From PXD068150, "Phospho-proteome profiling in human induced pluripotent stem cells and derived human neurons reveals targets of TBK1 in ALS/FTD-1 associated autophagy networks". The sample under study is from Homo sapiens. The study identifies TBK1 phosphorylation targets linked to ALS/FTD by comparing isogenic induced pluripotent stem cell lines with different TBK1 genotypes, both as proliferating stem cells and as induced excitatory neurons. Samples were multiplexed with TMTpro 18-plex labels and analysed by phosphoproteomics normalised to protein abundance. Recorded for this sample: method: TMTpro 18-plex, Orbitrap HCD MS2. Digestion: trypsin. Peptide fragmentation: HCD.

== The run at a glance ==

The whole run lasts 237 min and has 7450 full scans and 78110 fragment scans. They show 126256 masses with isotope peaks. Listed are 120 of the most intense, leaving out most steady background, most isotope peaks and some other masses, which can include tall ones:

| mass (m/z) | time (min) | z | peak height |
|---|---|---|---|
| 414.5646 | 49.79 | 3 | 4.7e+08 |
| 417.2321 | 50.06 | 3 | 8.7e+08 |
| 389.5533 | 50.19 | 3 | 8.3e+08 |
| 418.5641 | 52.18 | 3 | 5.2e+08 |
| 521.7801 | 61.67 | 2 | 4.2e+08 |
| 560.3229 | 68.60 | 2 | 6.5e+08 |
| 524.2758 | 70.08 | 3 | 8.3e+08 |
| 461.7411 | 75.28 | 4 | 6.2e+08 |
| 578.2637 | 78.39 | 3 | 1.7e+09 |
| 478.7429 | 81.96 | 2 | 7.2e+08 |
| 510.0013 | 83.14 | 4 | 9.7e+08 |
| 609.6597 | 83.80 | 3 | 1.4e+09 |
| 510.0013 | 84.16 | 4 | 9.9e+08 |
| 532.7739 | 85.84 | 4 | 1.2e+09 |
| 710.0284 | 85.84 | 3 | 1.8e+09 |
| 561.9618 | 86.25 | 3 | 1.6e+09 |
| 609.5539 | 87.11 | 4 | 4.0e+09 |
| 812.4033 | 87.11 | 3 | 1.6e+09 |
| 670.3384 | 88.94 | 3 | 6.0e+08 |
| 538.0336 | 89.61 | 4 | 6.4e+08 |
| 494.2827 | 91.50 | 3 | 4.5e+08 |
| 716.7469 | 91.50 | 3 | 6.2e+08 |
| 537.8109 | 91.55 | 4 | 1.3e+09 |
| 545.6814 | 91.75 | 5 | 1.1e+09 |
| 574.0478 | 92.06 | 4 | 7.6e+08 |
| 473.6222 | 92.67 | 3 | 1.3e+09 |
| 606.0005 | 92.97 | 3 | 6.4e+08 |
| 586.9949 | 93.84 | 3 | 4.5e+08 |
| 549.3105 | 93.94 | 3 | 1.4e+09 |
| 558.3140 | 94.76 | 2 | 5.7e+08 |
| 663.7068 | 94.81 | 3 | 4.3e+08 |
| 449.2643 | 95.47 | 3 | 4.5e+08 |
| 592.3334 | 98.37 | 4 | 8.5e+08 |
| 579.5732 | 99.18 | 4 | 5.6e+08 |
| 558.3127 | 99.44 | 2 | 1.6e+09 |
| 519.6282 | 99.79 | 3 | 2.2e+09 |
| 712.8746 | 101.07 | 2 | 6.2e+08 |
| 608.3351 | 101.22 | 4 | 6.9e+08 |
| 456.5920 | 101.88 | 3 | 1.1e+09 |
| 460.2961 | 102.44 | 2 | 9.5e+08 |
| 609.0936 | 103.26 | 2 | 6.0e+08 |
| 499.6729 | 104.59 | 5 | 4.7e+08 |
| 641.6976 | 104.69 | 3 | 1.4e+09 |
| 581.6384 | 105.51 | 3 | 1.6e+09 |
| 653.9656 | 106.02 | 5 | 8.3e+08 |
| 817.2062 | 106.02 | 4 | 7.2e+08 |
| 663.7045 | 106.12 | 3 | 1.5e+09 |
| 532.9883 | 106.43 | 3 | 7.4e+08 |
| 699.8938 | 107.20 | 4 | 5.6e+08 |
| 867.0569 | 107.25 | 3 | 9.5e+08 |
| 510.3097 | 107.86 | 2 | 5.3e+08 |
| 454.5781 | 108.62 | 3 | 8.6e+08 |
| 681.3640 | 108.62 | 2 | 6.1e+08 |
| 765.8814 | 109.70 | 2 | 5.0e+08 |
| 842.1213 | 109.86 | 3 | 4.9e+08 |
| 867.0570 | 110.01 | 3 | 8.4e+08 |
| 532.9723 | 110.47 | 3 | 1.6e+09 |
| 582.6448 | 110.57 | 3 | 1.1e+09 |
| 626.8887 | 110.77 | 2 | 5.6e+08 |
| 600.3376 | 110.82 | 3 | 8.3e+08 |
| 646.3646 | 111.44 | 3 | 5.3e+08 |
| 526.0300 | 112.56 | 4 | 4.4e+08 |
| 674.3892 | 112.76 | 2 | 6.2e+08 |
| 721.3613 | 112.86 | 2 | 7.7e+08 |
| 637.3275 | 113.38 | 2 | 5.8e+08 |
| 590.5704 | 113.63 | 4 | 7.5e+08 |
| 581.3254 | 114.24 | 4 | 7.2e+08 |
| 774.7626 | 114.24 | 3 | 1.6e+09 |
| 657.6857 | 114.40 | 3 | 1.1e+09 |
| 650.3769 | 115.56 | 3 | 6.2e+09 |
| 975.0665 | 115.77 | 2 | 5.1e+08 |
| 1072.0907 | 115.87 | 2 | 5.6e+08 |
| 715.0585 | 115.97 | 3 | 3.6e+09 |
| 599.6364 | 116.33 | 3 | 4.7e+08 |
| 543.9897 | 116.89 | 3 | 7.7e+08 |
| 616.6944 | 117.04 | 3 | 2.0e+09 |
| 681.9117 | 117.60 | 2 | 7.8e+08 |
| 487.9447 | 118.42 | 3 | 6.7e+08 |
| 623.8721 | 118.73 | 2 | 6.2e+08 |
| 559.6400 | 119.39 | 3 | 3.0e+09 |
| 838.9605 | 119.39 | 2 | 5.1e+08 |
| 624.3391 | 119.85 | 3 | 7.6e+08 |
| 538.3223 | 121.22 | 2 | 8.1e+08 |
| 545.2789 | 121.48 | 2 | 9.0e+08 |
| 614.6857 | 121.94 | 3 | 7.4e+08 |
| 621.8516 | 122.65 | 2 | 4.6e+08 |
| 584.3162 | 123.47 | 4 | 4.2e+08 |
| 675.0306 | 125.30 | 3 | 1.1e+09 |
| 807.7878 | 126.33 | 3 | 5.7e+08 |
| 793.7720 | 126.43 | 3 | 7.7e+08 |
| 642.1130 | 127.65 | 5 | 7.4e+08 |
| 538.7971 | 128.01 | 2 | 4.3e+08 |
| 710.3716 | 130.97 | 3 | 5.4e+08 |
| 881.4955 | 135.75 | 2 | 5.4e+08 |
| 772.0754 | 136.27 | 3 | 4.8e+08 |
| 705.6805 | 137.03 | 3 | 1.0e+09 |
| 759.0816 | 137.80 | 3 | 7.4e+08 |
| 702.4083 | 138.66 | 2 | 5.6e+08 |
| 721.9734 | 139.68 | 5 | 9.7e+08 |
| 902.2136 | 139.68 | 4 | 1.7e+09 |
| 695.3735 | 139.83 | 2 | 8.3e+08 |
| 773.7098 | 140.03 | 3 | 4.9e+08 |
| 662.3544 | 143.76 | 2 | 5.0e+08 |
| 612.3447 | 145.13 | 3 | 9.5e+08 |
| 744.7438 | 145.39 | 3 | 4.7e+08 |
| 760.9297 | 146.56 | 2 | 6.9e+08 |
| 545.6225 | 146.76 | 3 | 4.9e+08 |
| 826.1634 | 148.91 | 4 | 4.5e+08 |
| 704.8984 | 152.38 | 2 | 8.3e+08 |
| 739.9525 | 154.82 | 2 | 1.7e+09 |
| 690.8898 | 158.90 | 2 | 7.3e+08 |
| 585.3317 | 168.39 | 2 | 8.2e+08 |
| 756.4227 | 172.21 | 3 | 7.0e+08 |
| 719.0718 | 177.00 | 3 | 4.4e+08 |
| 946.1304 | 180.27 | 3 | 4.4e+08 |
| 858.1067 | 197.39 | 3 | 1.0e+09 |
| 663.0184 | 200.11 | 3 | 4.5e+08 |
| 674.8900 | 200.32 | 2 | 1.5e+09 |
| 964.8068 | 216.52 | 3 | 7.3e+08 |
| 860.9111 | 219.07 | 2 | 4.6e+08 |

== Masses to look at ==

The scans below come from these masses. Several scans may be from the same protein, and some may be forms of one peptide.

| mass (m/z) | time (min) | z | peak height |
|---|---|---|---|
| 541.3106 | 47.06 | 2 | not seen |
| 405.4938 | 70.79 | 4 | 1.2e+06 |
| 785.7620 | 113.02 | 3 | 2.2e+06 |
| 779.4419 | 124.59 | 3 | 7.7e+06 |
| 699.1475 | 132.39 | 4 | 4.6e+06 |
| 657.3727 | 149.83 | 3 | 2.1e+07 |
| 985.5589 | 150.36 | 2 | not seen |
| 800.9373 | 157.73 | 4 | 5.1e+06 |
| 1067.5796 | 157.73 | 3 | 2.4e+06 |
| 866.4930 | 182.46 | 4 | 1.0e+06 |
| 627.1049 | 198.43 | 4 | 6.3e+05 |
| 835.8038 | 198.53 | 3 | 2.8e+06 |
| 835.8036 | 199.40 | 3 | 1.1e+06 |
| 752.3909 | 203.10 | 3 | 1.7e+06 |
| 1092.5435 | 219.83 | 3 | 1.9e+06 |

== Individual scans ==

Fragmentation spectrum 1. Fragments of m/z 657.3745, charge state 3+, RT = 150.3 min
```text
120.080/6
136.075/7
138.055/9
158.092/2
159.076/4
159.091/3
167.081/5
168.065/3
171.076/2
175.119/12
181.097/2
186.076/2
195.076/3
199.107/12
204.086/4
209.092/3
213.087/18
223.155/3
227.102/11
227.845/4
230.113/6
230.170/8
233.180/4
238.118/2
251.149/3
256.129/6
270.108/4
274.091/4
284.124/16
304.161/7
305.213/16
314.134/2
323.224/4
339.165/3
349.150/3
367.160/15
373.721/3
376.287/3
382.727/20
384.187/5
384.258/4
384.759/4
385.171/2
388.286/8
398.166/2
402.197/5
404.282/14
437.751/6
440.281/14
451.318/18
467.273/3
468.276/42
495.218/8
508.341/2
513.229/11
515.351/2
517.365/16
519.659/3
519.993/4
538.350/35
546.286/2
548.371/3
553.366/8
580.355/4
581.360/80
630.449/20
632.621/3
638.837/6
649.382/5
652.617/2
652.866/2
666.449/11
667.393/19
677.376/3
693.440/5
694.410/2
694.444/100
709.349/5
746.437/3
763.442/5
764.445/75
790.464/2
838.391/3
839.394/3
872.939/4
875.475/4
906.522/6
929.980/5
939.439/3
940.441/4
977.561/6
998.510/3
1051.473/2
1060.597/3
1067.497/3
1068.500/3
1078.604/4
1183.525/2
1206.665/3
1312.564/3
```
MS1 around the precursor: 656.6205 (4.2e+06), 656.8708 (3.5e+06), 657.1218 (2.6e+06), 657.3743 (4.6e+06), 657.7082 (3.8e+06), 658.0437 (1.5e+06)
Peak identities: 136.075 = Y immonium | 199.107 = int(PE-28) | 209.092 = int(PE-18) | 213.087 = int(PN(+0.98)) | 227.102 = int(PE) | 230.113 = int(TQ) | 284.124 = int(PN(+0.98)A) | 305.213 = whole tag | 314.134 = int(PES) | 373.721 = y4-18^2+ | 382.727 = y4^2+ | 385.171 = int(PN(+0.98)AT) | 437.751 = y5-18^2+ | 440.281 = a1 | 451.318 = y1 | 468.276 = b1 | 513.229 = int(PN(+0.98)ATQ) | 538.350 = y2 | 553.366 = a2 | 581.360 = b2 | 638.837 = y9^2+ | 649.382 = y3-18 | 666.449 = a3 | 667.393 = y3 | 694.444 = b3 | 746.437 = y4-18 | 764.445 = y4 | 875.475 = y5-17 | 906.522 = b5 | 977.561 = b6 | 1060.597 = b7-18 | 1078.604 = b7 | 1206.665 = b8
Potential peptides:
  (+304.21)-YLIPN(+0.98)ATQPESK(+304.21) - 98%
Source protein: 14-3-3 protein beta/alpha (YWHAB, P31946)

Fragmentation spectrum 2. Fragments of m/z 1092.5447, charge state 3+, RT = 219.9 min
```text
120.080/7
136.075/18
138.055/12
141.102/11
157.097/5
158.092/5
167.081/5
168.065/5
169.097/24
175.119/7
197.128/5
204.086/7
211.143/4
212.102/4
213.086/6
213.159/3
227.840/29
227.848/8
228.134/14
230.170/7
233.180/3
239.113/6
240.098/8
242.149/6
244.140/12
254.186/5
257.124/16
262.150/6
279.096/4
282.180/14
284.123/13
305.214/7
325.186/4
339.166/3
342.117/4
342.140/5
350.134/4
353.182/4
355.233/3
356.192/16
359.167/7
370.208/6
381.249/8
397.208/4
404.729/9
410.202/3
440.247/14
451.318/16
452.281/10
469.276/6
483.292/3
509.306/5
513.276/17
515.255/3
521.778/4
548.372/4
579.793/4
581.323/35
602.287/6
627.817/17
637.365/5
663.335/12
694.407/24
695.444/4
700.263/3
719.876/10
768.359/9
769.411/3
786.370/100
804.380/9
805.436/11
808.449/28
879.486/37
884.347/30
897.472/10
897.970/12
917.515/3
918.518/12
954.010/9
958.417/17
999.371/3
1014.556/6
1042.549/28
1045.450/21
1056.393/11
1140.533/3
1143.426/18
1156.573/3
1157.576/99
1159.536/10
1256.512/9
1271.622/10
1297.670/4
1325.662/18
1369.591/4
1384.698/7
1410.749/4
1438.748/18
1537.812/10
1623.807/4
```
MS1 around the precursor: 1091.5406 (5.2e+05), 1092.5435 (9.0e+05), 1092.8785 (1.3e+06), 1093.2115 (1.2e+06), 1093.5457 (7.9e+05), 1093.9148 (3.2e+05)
Peak identities: 120.080 = F immonium | 136.075 = Y immonium | 141.102 = int(PA-28) | 157.097 = int(GV) | 158.092 = y1-17 | 169.097 = int(PA) | 175.119 = y1 | 213.086 = int(DP) | 213.159 = int(IV) | 228.134 = int(IN) | 242.149 = int(QL) | 244.140 = y2-98 | 257.124 = int(QQ) | 279.096 = int(YD) | 282.180 = int(PAI) | 284.123 = int(DPA) | 305.214 = whole tag | 342.117 = y2 | 350.134 = int(AYD) | 355.233 = int(QLI) | 356.192 = int(VQQ) | 359.167 = y3-98 | 370.208 = int(QQL) | 381.249 = int(PAIV) | 397.208 = int(DPAI) | 452.281 = b1 | 469.276 = int(IVQQ) | 483.292 = int(QQLI) | 509.306 = int(PAIVQ) | 515.255 = y5-98 | 581.323 = b2 | 602.287 = y6-98 | 637.365 = int(PAIVQQ) | 694.407 = b3 | 700.263 = y6 | 786.370 = y8-98 | 808.449 = b4 | 879.486 = b5 | 884.347 = y8 | 958.417 = y10-98 | 999.371 = y9 | 1014.556 = a6 | 1042.549 = b6 | 1045.450 = y11-98 | 1056.393 = y10 | 1143.426 = y11 | 1157.576 = b7 | 1256.512 = y12 | 1271.622 = y13-98 | 1297.670 = a9 | 1325.662 = b9 | 1369.591 = y13 | 1384.698 = y14-98 | 1410.749 = a10 | 1438.748 = b10 | 1537.812 = b11
Potential peptides:
  (+304.21)-FEINAYDPAIVQQLILSGDPSSGVDS(+79.97)R - 95%
Source protein: Dual E2 ubiquitin-conjugating enzyme/E3 ubiquitin-protein ligase BIRC6 (BIRC6, Q9NR09)

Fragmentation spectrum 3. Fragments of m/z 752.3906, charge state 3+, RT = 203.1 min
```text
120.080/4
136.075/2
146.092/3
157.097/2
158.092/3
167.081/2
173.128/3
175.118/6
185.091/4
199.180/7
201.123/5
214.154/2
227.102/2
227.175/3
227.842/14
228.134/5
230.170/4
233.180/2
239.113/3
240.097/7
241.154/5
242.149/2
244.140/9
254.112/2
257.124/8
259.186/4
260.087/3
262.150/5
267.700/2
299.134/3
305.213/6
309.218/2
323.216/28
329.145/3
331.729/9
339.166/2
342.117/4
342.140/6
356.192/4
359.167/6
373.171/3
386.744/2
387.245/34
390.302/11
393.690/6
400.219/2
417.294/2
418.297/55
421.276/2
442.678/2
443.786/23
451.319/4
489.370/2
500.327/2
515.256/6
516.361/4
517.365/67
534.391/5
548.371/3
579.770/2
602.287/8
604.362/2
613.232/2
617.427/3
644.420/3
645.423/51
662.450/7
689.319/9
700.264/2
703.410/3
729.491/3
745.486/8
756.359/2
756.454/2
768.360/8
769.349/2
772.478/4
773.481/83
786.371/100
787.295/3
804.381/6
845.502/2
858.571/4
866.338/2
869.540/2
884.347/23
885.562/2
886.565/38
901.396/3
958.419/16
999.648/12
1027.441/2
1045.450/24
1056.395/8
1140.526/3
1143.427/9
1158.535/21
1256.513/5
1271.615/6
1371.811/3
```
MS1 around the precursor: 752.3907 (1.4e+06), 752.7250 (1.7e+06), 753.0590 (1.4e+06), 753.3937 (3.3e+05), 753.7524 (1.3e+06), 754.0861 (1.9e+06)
Compared with scan 2, this peptide measures about 1020.46 Da lighter. The peaks in common include scan 2's y1, y2, y6, y8, y10, y11 and y12.
Peak identities: 157.097 = int(GV) | 158.092 = y1-17 | 167.081 = int(PS-18) | 173.128 = int(LS-28) | 175.118 = y1 | 185.091 = int(PS) | 199.180 = int(LI-28) | 201.123 = int(LS) | 214.154 = int(QL-28) | 227.175 = int(LI) | 228.134 = int(VQ) | 242.149 = int(QL) | 244.140 = y2-98 | 257.124 = int(QQ) | 260.087 = int(SGD) | 305.213 = whole tag | 329.145 = int(PSSG) | 342.117 = y2 | 356.192 = int(VQQ) | 359.167 = y3-98 | 373.171 = int(LSGD) | 390.302 = a1 | 393.690 = y8-98^2+ | 418.297 = b1 | 442.678 = y8^2+ | 489.370 = a2 | 515.256 = y5-98 | 517.365 = b2 | 579.770 = y12-98^2+ | 602.287 = y6-98 | 613.232 = y5 | 617.427 = a3 | 645.423 = b3 | 689.319 = y7-98 | 700.264 = y6 | 745.486 = a4 | 756.454 = b4-17 | 773.481 = b4 | 786.371 = y8-98 | 787.295 = y7 | 858.571 = a5 | 866.338 = y8-18 | 869.540 = b5-17 | 884.347 = y8 | 886.565 = b5 | 901.396 = y9-98 | 958.419 = y10-98 | 999.648 = b6 | 1045.450 = y11-98 | 1056.395 = y10 | 1143.427 = y11 | 1158.535 = y12-98 | 1256.513 = y12 | 1271.615 = y13-98 | 1371.811 = b10
Potential peptides:
  (+304.21)-IVQQLILSGDPSSGVDS(+79.97)R - 99%
Source protein: Dual E2 ubiquitin-conjugating enzyme/E3 ubiquitin-protein ligase BIRC6 (BIRC6, Q9NR09)

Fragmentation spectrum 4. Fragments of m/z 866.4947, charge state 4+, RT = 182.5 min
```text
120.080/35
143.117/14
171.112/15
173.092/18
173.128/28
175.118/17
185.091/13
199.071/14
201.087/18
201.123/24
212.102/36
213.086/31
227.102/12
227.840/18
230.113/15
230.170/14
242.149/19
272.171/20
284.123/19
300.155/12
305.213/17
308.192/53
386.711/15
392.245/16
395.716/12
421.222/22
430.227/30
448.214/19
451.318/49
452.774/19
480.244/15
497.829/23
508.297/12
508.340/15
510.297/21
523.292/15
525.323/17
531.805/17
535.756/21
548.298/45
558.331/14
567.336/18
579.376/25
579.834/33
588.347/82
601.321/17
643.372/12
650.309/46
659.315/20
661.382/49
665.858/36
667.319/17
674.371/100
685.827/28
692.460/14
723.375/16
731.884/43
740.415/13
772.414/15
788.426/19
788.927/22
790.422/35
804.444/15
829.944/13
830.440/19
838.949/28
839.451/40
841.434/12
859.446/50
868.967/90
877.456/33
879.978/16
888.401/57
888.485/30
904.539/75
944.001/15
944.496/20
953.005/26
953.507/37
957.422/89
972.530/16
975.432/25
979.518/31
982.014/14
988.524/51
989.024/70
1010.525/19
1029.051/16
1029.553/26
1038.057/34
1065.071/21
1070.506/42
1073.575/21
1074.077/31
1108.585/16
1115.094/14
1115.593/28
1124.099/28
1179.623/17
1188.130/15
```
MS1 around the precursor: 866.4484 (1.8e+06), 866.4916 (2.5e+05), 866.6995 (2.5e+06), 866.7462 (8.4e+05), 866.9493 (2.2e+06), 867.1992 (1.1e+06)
Peak identities: 305.213 = whole tag | 451.318 = y1 | 452.774 = y5^2+ | 497.829 = b4^2+ | 579.376 = y2 | 692.460 = y3 | 740.415 = b9^2+ | 804.444 = b10^2+ | 868.967 = b11^2+ | 904.539 = y5 | 982.014 = b13^2+ | 1010.525 = b14^2+ | 1108.585 = b16-18^2+
Potential peptides:
  (+304.21)-TGVK(+304.21)PDASDQEPEGLTLLVPDIQK(+304.21) - 90%
Source protein: Dual E2 ubiquitin-conjugating enzyme/E3 ubiquitin-protein ligase BIRC6 (BIRC6, Q9NR09)

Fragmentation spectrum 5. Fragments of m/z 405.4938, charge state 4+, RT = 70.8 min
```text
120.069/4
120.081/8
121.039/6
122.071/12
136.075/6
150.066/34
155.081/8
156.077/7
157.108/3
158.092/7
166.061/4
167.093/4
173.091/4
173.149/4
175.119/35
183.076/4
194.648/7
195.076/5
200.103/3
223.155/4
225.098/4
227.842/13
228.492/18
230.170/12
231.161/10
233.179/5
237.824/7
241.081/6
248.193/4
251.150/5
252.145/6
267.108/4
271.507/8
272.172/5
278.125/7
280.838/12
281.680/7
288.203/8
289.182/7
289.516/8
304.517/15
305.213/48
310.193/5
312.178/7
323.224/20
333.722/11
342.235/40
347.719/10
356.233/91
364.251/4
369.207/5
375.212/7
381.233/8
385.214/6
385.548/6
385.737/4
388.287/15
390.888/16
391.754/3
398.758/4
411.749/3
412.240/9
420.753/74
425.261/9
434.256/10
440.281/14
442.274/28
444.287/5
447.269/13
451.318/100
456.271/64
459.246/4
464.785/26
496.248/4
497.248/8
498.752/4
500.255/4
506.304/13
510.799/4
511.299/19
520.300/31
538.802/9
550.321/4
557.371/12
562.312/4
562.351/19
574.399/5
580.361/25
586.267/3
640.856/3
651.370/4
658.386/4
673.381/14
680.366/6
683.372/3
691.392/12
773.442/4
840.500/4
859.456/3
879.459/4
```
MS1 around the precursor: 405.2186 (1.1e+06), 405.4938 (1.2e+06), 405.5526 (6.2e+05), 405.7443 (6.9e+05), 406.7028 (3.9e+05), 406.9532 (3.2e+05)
Peak identities: 200.103 = int(AQ) | 223.155 = int(LH-28) | 231.161 = b1^2+ | 237.824 = b3^3+ | 251.150 = int(LH) | 267.108 = int(HE) | 280.838 = b4^3+ | 281.680 = y2-18^2+ | 304.517 = b5^3+ | 305.213 = whole tag | 347.719 = b3-17^2+ | 356.233 = b3^2+ | 411.749 = b4-18^2+ | 412.240 = b4-17^2+ | 420.753 = b4^2+ | 447.269 = b5-18^2+ | 451.318 = y1 | 456.271 = b5^2+ | 511.299 = b6-18^2+ | 520.300 = b6^2+ | 557.371 = b2-17 | 562.351 = y2-18 | 574.399 = b2 | 580.361 = y2 | 691.392 = y3-17 | 840.500 = b4
Potential peptides:
  (+304.21)-RLHEAQEK(+304.21) - 99%
Source protein: Cytospin-A (SPECC1L, Q69YQ0)

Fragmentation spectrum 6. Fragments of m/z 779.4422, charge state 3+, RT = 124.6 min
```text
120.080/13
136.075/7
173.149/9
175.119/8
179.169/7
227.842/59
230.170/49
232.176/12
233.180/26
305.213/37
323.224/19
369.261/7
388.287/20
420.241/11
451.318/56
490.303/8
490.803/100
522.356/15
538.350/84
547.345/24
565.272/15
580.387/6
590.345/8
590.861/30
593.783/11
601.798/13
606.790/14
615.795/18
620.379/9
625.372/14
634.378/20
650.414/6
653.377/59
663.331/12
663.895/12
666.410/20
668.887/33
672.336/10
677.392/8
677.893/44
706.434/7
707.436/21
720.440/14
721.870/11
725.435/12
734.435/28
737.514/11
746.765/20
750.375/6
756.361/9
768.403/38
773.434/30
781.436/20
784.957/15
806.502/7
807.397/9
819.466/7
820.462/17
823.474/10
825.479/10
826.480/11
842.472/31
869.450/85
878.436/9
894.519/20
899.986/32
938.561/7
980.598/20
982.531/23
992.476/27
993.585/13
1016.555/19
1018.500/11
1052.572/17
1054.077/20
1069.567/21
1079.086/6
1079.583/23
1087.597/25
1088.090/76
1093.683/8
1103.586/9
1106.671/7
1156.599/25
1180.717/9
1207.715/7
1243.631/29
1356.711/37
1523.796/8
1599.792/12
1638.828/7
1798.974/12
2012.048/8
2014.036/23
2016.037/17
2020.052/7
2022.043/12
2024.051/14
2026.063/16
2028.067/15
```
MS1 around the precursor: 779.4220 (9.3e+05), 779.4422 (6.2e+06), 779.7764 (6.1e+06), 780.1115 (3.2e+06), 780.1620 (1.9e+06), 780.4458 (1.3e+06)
Peak identities: 305.213 = whole tag | 369.261 = b1^2+ | 451.318 = y1 | 490.803 = b3^2+ | 538.350 = y2 | 547.345 = b4^2+ | 590.861 = b5^2+ | 625.372 = b6-18^2+ | 634.378 = b6^2+ | 653.377 = y3 | 668.887 = b7-18^2+ | 677.893 = b7^2+ | 725.435 = b8-18^2+ | 734.435 = b8^2+ | 737.514 = b1 | 768.403 = y4 | 773.434 = prec-18^3+ | 784.957 = b9^2+ | 842.472 = b10^2+ | 869.450 = y5 | 899.986 = b11^2+ | 980.598 = b3 | 982.531 = y6 | 1069.567 = y7 | 1093.683 = b4 | 1156.599 = y8 | 1180.717 = b5 | 1243.631 = y9 | 1356.711 = y10 | 1599.792 = y12 | 1798.974 = b11
Potential peptides:
  (+304.21)-K(+304.21)QDLSSSLTDDSK(+304.21) - 99%
Source protein: Dual E2 ubiquitin-conjugating enzyme/E3 ubiquitin-protein ligase BIRC6 (BIRC6, Q9NR09)

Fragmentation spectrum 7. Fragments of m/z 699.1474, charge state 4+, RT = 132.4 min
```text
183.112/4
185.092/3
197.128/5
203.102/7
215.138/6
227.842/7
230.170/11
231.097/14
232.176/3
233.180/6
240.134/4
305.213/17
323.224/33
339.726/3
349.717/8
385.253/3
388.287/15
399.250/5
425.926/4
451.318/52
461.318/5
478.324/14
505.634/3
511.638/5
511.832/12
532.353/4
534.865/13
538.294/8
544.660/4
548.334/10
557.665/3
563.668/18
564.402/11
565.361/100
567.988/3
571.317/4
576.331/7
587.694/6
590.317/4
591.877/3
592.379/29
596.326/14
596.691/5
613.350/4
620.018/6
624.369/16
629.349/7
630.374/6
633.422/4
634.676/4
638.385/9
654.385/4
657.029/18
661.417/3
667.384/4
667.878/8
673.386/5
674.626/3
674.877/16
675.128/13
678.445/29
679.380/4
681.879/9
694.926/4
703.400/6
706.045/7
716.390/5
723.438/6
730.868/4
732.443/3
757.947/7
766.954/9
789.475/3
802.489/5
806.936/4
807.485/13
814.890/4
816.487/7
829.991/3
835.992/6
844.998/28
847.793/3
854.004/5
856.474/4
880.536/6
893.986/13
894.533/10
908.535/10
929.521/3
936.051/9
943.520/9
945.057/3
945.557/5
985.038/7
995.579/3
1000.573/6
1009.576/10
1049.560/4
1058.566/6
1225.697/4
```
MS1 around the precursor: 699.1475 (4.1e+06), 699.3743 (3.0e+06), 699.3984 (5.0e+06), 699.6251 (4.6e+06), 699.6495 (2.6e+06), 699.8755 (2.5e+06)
Peak identities: 185.092 = int(PS) | 203.102 = int(TE-28) | 231.097 = int(TE) | 305.213 = whole tag | 339.726 = y3^2+ | 451.318 = y1 | 461.318 = b1 | 511.832 = b3^2+ | 548.334 = y2-17 | 565.361 = y2 | 596.326 = b11^3+ | 629.349 = b12^3+ | 638.385 = b6-98^2+ | 661.417 = y3-17 | 678.445 = y3 | 694.926 = b7-98^2+ | 706.045 = b14^3+ | 723.438 = b8-98^2+ | 766.954 = b9-98^2+ | 789.475 = y4-18 | 806.936 = b9-18^2+ | 807.485 = y4 | 816.487 = b10-98^2+ | 844.998 = b11-98^2+ | 856.474 = b10-18^2+ | 893.986 = b11^2+ | 894.533 = b12-98^2+ | 908.535 = y5 | 943.520 = b12^2+ | 945.057 = b13-98^2+ | 945.557 = b13-98^2+ 13C | 985.038 = b13-18^2+ | 1009.576 = b14-98^2+ | 1049.560 = b14-18^2+ | 1058.566 = b14^2+
Potential peptides:
  (+304.21)-RK(+304.21)EPSS(+79.97)LGSVGVTEINK(+304.21) - 60%
  (+304.21)-RK(+304.21)EPS(+79.97)SLGSVGVTEINK(+304.21) - 40%
Source protein: Uncharacterized protein C1orf226 (C1orf226, A1L170)

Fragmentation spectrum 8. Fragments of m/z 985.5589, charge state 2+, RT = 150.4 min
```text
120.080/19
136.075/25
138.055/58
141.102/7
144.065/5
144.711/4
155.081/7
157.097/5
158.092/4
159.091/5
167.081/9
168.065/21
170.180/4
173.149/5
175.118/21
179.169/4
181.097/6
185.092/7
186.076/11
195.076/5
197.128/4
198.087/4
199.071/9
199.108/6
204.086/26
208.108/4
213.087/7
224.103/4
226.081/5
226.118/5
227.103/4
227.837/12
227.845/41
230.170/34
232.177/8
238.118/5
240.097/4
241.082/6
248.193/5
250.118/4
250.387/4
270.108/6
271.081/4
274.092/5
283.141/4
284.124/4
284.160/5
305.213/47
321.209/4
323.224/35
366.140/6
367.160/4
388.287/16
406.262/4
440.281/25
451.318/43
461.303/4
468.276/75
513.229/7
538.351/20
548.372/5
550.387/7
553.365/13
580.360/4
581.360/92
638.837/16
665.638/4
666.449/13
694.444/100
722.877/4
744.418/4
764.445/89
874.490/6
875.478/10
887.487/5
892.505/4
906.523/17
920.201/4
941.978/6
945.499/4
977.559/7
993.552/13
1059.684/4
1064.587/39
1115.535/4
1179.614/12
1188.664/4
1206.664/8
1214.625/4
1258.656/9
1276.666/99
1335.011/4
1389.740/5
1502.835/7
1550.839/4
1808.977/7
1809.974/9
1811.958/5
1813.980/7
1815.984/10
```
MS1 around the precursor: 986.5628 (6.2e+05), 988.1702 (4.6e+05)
Same neutral mass as scan 1, in a different charge state and at about the same time. Recurring here: scan 1's b3, b5, b6, b8, y1, y2, y4 and y9^2+.
Peak identities: 136.075 = Y immonium | 185.092 = int(PN(+0.98)-28) | 199.108 = int(PE-28) | 213.087 = int(PN(+0.98)) | 226.118 = int(QP) | 227.103 = int(PE) | 284.124 = int(PN(+0.98)A) | 305.213 = whole tag | 440.281 = a1 | 451.318 = y1 | 468.276 = b1 | 513.229 = int(PN(+0.98)ATQ) | 538.351 = y2 | 553.365 = a2 | 581.360 = b2 | 638.837 = y9^2+ | 666.449 = a3 | 694.444 = b3 | 764.445 = y4 | 874.490 = y5-18 | 875.478 = y5-17 | 892.505 = y5 | 906.523 = b5 | 977.559 = b6 | 993.552 = y6 | 1064.587 = y7 | 1179.614 = y8 | 1188.664 = b8-18 | 1206.664 = b8 | 1258.656 = y9-18 | 1276.666 = y9 | 1389.740 = y10 | 1502.835 = y11
Potential peptides:
  (+304.21)-YLIPN(+0.98)ATQPESK(+304.21) - 99%
Source protein: 14-3-3 protein beta/alpha (YWHAB, P31946)

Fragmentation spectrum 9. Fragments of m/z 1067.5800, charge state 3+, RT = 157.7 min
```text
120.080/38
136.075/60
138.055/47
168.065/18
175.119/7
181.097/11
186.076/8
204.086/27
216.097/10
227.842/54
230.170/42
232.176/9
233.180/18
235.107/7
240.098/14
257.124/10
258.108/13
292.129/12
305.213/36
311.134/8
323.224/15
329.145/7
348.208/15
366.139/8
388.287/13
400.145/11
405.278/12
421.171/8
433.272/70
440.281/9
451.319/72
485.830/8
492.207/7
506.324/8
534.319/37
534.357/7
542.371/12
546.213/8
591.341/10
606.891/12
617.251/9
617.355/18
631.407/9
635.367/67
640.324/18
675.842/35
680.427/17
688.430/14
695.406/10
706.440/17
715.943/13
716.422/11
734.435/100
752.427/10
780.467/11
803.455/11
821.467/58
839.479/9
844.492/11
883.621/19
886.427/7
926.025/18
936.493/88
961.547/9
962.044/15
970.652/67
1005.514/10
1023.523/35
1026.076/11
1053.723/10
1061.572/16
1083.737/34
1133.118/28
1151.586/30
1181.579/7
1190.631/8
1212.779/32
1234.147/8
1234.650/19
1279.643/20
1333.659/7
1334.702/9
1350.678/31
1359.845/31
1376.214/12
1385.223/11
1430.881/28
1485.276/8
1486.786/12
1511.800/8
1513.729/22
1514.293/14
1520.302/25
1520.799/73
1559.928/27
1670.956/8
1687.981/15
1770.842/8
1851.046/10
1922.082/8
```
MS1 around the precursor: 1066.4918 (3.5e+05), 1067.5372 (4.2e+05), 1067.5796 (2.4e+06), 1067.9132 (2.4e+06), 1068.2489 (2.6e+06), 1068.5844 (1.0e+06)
Peak identities: 120.080 = F immonium | 136.075 = Y immonium | 216.097 = int(SQ) | 235.107 = int(AY) | 240.098 = int(QE-18) | 257.124 = int(QQ) | 258.108 = int(QE) | 292.129 = int(YQ) | 305.213 = whole tag | 311.134 = int(QEA-18) | 329.145 = int(QEA) | 405.278 = a1 | 421.171 = int(YQE) | 433.272 = b1 | 451.319 = y1 | 485.830 = y3^2+ | 492.207 = int(AYQE) | 506.324 = a2 | 534.319 = b2 | 542.371 = y4^2+ | 606.891 = y5^2+ | 617.355 = b3-18 | 635.367 = b3 | 680.427 = y6^2+ | 706.440 = a4 | 715.943 = y7^2+ | 716.422 = b4-18 | 734.435 = b4 | 780.467 = y8^2+ | 803.455 = b5-18 | 821.467 = b5 | 844.492 = y9^2+ | 883.621 = y2 | 926.025 = y10^2+ | 936.493 = b6 | 961.547 = y11^2+ | 962.044 = y11^2+ 13C | 970.652 = y3 | 1005.514 = b7-18 | 1023.523 = b7 | 1061.572 = prec-18^3+ | 1083.737 = y4 | 1133.118 = y14^2+ | 1151.586 = b8 | 1190.631 = y15^2+ | 1212.779 = y5 | 1234.147 = y16^2+ | 1234.650 = y16^2+ 13C | 1279.643 = b9 | 1333.659 = b10-17 | 1350.678 = b10 | 1359.845 = y6 | 1376.214 = y19-17^2+ | 1430.881 = y7 | 1513.729 = b11 | 1559.928 = y8 | 1670.956 = y9-17 | 1687.981 = y9 | 1770.842 = b13 | 1851.046 = y10 | 1922.082 = y11
Potential peptides:
  (+304.21)-QTTVSN(+0.98)SQQAYQEAFEISK(+304.21)K(+304.21) - 99%
Source protein: 14-3-3 protein beta/alpha (YWHAB, P31946)

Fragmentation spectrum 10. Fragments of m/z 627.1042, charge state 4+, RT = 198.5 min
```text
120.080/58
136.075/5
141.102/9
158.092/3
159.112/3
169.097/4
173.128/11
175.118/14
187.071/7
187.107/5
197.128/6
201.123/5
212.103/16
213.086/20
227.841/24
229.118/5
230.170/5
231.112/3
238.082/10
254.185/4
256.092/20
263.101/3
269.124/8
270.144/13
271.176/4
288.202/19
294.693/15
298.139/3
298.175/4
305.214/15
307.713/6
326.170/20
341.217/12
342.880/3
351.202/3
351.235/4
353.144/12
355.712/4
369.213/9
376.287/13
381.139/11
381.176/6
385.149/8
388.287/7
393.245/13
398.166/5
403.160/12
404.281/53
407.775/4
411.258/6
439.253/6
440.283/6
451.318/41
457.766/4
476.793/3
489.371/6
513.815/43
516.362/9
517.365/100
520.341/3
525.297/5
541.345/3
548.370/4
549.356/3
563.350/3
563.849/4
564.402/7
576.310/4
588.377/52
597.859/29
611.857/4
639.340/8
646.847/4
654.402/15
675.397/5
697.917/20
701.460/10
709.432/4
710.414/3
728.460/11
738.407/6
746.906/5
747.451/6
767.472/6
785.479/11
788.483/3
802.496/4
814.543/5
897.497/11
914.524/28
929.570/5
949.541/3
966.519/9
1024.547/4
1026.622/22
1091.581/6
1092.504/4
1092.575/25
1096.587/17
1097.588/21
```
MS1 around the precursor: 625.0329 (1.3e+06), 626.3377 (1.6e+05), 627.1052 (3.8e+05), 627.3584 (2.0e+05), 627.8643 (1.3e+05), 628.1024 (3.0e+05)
Peak identities: 159.112 = int(VS-28) | 169.097 = int(VS-18) | 173.128 = int(SL-28) | 187.071 = int(GE) | 187.107 = int(VS) | 197.128 = int(VP) | 201.123 = int(SL) | 212.103 = int(PN) | 213.086 = int(PD) | 229.118 = int(EV) | 269.124 = int(PNG) | 294.693 = y2^2+ | 305.214 = whole tag | 326.170 = int(PDL) | 342.880 = y6^3+ | 351.235 = y3^2+ | 376.287 = a1 | 398.166 = int(PNGE) | 404.281 = b1 | 407.775 = y4^2+ | 439.253 = int(PDLI) | 451.318 = y1 | 489.371 = a2 | 513.815 = y6^2+ | 517.365 = b2 | 563.350 = y7^2+ | 563.849 = y7^2+ 13C | 576.310 = int(PDLIH) | 588.377 = y2 | 597.859 = y8-98^2+ | 646.847 = y8^2+ | 654.402 = y9-98^2+ | 697.917 = y10-98^2+ | 701.460 = y3 | 728.460 = b4 | 746.906 = y10^2+ | 747.451 = y11-98^2+ | 767.472 = b5-18 | 785.479 = b5 | 814.543 = y4 | 897.497 = b6-17 | 914.524 = b6 | 929.570 = y5 | 1026.622 = y6
Potential peptides:
  (+304.21)-VLPNGEVSLS(+79.97)VPDLIHK(+304.21) - 99%
Source protein: Uncharacterized protein C1orf226 (C1orf226, A1L170)

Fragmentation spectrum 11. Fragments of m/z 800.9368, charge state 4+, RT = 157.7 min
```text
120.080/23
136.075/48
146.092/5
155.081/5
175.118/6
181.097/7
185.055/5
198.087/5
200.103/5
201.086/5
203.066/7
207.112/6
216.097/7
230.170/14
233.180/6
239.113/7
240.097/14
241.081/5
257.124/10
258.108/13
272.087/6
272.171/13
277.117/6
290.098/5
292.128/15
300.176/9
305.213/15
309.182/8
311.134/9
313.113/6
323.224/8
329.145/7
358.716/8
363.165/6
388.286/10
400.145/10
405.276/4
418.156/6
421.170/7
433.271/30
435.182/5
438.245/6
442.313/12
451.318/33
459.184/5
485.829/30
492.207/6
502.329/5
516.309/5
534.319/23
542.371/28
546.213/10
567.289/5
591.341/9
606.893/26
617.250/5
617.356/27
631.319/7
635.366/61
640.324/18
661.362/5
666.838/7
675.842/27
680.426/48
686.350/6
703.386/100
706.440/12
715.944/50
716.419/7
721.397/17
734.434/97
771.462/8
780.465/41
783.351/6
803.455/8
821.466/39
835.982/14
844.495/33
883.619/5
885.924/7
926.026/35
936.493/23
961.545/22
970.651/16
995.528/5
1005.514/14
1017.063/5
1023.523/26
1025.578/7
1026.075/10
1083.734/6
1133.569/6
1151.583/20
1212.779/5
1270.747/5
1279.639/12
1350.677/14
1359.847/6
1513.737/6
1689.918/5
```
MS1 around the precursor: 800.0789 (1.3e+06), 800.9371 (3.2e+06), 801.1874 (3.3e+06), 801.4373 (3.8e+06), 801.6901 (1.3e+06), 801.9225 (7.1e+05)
Same neutral mass as scan 9, at another charge and at about the same time. Recurring here: scan 9's y5^2+, y6, y6^2+, y7^2+, y8^2+, y9^2+, y10^2+ and y11^2+.
Peak identities: 120.080 = F immonium | 136.075 = Y immonium | 185.055 = int(SN(+0.98)-18) | 198.087 = int(SQ-18) | 200.103 = int(QA) | 201.086 = int(EA) | 203.066 = int(SN(+0.98)) | 216.097 = int(SQ) | 240.097 = int(QE-18) | 257.124 = int(QQ) | 258.108 = int(QE) | 272.087 = int(SN(+0.98)S-18) | 277.117 = int(FE) | 290.098 = int(SN(+0.98)S) | 292.128 = int(YQ) | 305.213 = whole tag | 311.134 = int(QEA-18) | 329.145 = int(QEA) | 363.165 = int(QAY) | 405.276 = a1 | 418.156 = int(SN(+0.98)SQ) | 421.170 = int(YQE) | 433.271 = b1 | 442.313 = y2^2+ | 451.318 = y1 | 459.184 = int(N(+0.98)SQQ) | 485.829 = y3^2+ | 492.207 = int(AYQE) | 516.309 = b2-18 | 534.319 = b2 | 542.371 = y4^2+ | 606.893 = y5^2+ | 617.356 = b3-18 | 635.366 = b3 | 680.426 = y6^2+ | 706.440 = a4 | 715.944 = y7^2+ | 716.419 = b4-18 | 734.434 = b4 | 771.462 = y8-18^2+ | 780.465 = y8^2+ | 803.455 = b5-18 | 821.466 = b5 | 835.982 = y9-17^2+ | 844.495 = y9^2+ | 883.619 = y2 | 926.026 = y10^2+ | 936.493 = b6 | 961.545 = y11^2+ | 970.651 = y3 | 995.528 = a7 | 1005.514 = b7-18 | 1017.063 = y12-17^2+ | 1023.523 = b7 | 1025.578 = y12^2+ | 1026.075 = y12^2+ 13C | 1083.734 = y4 | 1133.569 = b8-18 | 1151.583 = b8 | 1212.779 = y5 | 1279.639 = b9 | 1350.677 = b10 | 1359.847 = y6 | 1513.737 = b11
Potential peptides:
  (+304.21)-QTTVSN(+0.98)SQQAYQEAFEISK(+304.21)K(+304.21) - 99%
Source protein: 14-3-3 protein beta/alpha (YWHAB, P31946)

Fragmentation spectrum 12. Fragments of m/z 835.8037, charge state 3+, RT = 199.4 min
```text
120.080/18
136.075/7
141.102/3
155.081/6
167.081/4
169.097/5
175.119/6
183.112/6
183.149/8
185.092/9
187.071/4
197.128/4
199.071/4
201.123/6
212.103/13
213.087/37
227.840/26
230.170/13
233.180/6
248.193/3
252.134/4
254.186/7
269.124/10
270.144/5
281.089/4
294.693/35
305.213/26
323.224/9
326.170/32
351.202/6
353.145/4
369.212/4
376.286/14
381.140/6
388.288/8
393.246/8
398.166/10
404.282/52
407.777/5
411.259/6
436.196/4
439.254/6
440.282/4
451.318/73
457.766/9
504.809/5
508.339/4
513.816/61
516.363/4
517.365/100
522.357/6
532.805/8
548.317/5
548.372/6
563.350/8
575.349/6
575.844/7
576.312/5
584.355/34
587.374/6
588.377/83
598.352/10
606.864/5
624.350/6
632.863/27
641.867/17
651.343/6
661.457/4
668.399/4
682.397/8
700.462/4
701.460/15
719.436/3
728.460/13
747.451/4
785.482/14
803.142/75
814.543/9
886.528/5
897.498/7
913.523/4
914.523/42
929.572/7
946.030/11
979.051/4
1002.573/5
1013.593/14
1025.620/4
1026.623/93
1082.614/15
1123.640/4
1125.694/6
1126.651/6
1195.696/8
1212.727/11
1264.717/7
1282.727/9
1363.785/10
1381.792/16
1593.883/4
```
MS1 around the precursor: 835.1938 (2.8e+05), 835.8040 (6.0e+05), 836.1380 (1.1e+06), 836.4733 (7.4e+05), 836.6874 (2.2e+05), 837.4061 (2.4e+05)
The same neutral mass as scan 10, at another charge. A modification may sit on another residue here, which would move the fragments between the two sites. Shared peaks include scan 10's y2^2+, y3, y4, y4^2+, y5, y6, y6^2+ and y7^2+.
Peak identities: 183.112 = int(LS-18) | 185.092 = int(PD-28) | 187.071 = int(GE) | 197.128 = int(VP) | 201.123 = int(LS) | 212.103 = int(PN) | 213.087 = int(PD) | 269.124 = int(PNG) | 281.089 = int(S(+79.97)L) | 294.693 = y2^2+ | 305.213 = whole tag | 326.170 = int(PDL) | 376.286 = a1 | 398.166 = int(PNGE) | 404.282 = b1 | 407.777 = y4^2+ | 439.254 = int(PDLI) | 451.318 = y1 | 504.809 = y6-18^2+ | 513.816 = y6^2+ | 517.365 = b2 | 563.350 = y7^2+ | 576.312 = int(PDLIH) | 588.377 = y2 | 598.352 = y8-17^2+ | 606.864 = y8^2+ | 700.462 = a4 | 701.460 = y3 | 728.460 = b4 | 747.451 = y11-98^2+ | 785.482 = b5 | 803.142 = prec-98^3+ | 814.543 = y4 | 886.528 = a6 | 897.498 = b6-17 | 914.523 = b6 | 929.572 = y5 | 946.030 = y15-98^2+ | 979.051 = b16-98^2+ | 1002.573 = y16-98^2+ | 1013.593 = b7 | 1026.623 = y6 | 1082.614 = b8-98 | 1125.694 = y7 | 1195.696 = b9-98 | 1212.727 = y8 | 1282.727 = b10-98 | 1381.792 = b11-98 | 1593.883 = b13-98
Potential peptides:
  (+304.21)-VLPNGEVS(+79.97)LSVPDLIHK(+304.21) - 99%
Source protein: Uncharacterized protein C1orf226 (C1orf226, A1L170)

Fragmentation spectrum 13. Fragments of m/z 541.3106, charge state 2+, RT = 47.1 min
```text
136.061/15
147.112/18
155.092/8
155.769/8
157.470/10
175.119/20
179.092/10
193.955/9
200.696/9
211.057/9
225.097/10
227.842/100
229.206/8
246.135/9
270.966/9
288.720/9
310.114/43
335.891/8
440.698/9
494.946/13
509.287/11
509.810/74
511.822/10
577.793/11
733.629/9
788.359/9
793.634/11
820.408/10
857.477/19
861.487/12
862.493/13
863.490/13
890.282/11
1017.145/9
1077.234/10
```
Peak identities: no ion series assigned
Potential peptides: not identified

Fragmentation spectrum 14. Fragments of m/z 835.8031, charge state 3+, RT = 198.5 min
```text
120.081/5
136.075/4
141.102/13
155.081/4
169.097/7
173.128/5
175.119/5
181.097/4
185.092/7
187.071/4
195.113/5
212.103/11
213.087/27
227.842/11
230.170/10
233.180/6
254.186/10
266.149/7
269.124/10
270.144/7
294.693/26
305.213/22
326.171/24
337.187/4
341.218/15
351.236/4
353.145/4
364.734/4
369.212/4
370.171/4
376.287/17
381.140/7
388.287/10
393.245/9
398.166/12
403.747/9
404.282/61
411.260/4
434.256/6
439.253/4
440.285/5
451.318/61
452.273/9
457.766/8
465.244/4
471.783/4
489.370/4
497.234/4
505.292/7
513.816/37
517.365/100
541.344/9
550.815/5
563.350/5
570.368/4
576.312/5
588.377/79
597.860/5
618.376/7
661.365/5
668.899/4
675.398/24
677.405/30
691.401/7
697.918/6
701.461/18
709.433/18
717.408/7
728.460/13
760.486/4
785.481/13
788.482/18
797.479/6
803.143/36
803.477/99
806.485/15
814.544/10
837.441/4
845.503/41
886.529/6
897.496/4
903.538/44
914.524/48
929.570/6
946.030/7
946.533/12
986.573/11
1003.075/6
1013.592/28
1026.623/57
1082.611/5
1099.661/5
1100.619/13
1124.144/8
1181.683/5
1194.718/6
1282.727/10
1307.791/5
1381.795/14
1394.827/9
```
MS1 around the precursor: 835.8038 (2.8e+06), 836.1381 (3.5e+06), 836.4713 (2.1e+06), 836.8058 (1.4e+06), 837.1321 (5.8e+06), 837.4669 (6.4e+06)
Same neutral mass as scan 10, in a different charge state and at about the same time. Shared peaks include scan 10's y2^2+, y3, y3^2+, y4, y5, y6, y6^2+ and y7^2+.
Peak identities: 185.092 = int(PD-28) | 187.071 = int(GE) | 212.103 = int(PN) | 213.087 = int(PD) | 269.124 = int(PNG) | 294.693 = y2^2+ | 305.213 = whole tag | 326.171 = int(PDL) | 351.236 = y3^2+ | 376.287 = a1 | 398.166 = int(PNGE) | 404.282 = b1 | 439.253 = int(PDLI) | 451.318 = y1 | 489.370 = a2 | 497.234 = int(PNGEV) | 513.816 = y6^2+ | 517.365 = b2 | 563.350 = y7^2+ | 570.368 = y2-18 | 576.312 = int(PDLIH) | 588.377 = y2 | 597.860 = y8-98^2+ | 697.918 = y10-98^2+ | 701.461 = y3 | 728.460 = b4 | 785.481 = b5 | 803.143 = prec-98^3+ | 803.477 = prec-98^3+ 13C | 814.544 = y4 | 886.529 = a6 | 897.496 = b6-17 | 914.524 = b6 | 929.570 = y5 | 946.030 = y15-98^2+ | 946.533 = y15-98^2+ 13C | 1013.592 = b7 | 1026.623 = y6 | 1082.611 = b8-18 | 1100.619 = b8 | 1194.718 = y8-98 | 1282.727 = b10-98 | 1307.791 = y9-98 | 1381.795 = b11-98 | 1394.827 = y10-98
Potential peptides:
  (+304.21)-VLPNGEVSLS(+79.97)VPDLIHK(+304.21) - 99%
Source protein: Uncharacterized protein C1orf226 (C1orf226, A1L170)

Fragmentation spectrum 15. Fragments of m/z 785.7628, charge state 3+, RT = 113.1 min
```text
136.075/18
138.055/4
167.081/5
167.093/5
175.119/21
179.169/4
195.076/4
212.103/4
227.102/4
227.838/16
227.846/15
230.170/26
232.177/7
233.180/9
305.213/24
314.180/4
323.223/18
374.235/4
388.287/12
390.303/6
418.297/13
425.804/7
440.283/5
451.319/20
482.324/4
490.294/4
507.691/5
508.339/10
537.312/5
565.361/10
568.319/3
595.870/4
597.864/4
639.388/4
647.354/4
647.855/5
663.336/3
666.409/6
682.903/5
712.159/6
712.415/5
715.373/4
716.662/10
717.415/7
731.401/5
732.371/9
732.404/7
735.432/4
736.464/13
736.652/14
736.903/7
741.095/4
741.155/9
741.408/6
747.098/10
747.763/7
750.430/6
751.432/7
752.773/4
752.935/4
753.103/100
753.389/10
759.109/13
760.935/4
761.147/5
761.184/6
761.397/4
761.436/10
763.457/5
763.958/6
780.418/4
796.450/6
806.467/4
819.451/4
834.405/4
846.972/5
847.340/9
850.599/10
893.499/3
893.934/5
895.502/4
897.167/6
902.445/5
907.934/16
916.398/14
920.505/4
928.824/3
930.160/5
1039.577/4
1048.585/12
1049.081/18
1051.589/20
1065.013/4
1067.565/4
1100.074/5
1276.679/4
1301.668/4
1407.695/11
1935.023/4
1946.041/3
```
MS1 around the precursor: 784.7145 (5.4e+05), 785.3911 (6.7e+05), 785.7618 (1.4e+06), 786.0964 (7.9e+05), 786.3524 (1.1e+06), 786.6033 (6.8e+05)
Peak identities: 305.213 = whole tag | 390.303 = a1 | 418.297 = b1 | 425.804 = b2^2+ | 451.319 = y1 | 508.339 = y2 | 565.361 = y3 | 595.870 = b5^2+ | 639.388 = b6^2+ | 666.409 = y4 | 682.903 = b7^2+ | 717.415 = b8-98^2+ | 735.432 = y5-18 | 752.935 = b9-98^2+ | 753.103 = prec-98^3+ | 796.450 = b10-98^2+ | 806.467 = y6-18 | 846.972 = b11-98^2+ | 850.599 = b2 | 893.499 = y7-98 | 920.505 = y13-98^2+ | 1067.565 = y9-98 | 1407.695 = y12-98
Potential peptides:
  (+304.21)-IK(+304.21)PENSSS(+79.97)ASTGGK(+304.21) - 55%
  (+304.21)-IK(+304.21)PENSSSAS(+79.97)TGGK(+304.21) - 40%
Source protein: Cytospin-A (SPECC1L, Q69YQ0)

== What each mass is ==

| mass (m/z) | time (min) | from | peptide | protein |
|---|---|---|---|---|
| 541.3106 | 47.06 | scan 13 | not assigned | - |
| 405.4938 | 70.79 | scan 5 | (+304.21)-RLHEAQEK(+304.21) | SPECC1L |
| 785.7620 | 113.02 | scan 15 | (+304.21)-IK(+304.21)PENSSS(+79.97)ASTGGK(+304.21) (site uncertain) | SPECC1L |
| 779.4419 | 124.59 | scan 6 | (+304.21)-K(+304.21)QDLSSSLTDDSK(+304.21) | BIRC6 |
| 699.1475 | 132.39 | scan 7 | (+304.21)-RK(+304.21)EPSS(+79.97)LGSVGVTEINK(+304.21) (site uncertain) | C1orf226 |
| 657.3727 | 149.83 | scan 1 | (+304.21)-YLIPN(+0.98)ATQPESK(+304.21) | YWHAB |
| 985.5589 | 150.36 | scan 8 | (+304.21)-YLIPN(+0.98)ATQPESK(+304.21) | YWHAB |
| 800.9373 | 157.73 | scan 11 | (+304.21)-QTTVSN(+0.98)SQQAYQEAFEISK(+304.21)K(+304.21) | YWHAB |
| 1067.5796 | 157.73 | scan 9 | (+304.21)-QTTVSN(+0.98)SQQAYQEAFEISK(+304.21)K(+304.21) | YWHAB |
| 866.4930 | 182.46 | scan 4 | (+304.21)-TGVK(+304.21)PDASDQEPEGLTLLVPDIQK(+304.21) | BIRC6 |
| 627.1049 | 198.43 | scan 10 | (+304.21)-VLPNGEVSLS(+79.97)VPDLIHK(+304.21) | C1orf226 |
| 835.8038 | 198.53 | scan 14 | (+304.21)-VLPNGEVSLS(+79.97)VPDLIHK(+304.21) | C1orf226 |
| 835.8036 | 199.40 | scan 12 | (+304.21)-VLPNGEVS(+79.97)LSVPDLIHK(+304.21) | C1orf226 |
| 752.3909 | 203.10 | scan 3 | (+304.21)-IVQQLILSGDPSSGVDS(+79.97)R | BIRC6 |
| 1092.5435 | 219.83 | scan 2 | (+304.21)-FEINAYDPAIVQQLILSGDPSSGVDS(+79.97)R | BIRC6 |

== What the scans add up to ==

- Scans 1, 8, 9 and 11: 2 peptides of 14-3-3 protein beta/alpha (YWHAB, P31946). These scans cover residues 106-117 and 141-160 of its 246 residues.
- Scans 2, 3, 4 and 6: 4 peptides of Dual E2 ubiquitin-conjugating enzyme/E3 ubiquitin-protein ligase BIRC6 (BIRC6, Q9NR09). These scans cover residues 424-450, 3585-3597 and 4460-4483 of its 4857 residues.
- Scans 5 and 15: 2 peptides of Cytospin-A (SPECC1L, Q69YQ0). These scans cover residues 26-39 and 777-784 of its 1117 residues.
- Scans 7, 10, 12 and 14: 2 peptides of Uncharacterized protein C1orf226 (C1orf226, A1L170). These scans cover residues 68-84 and 189-205 of its 272 residues.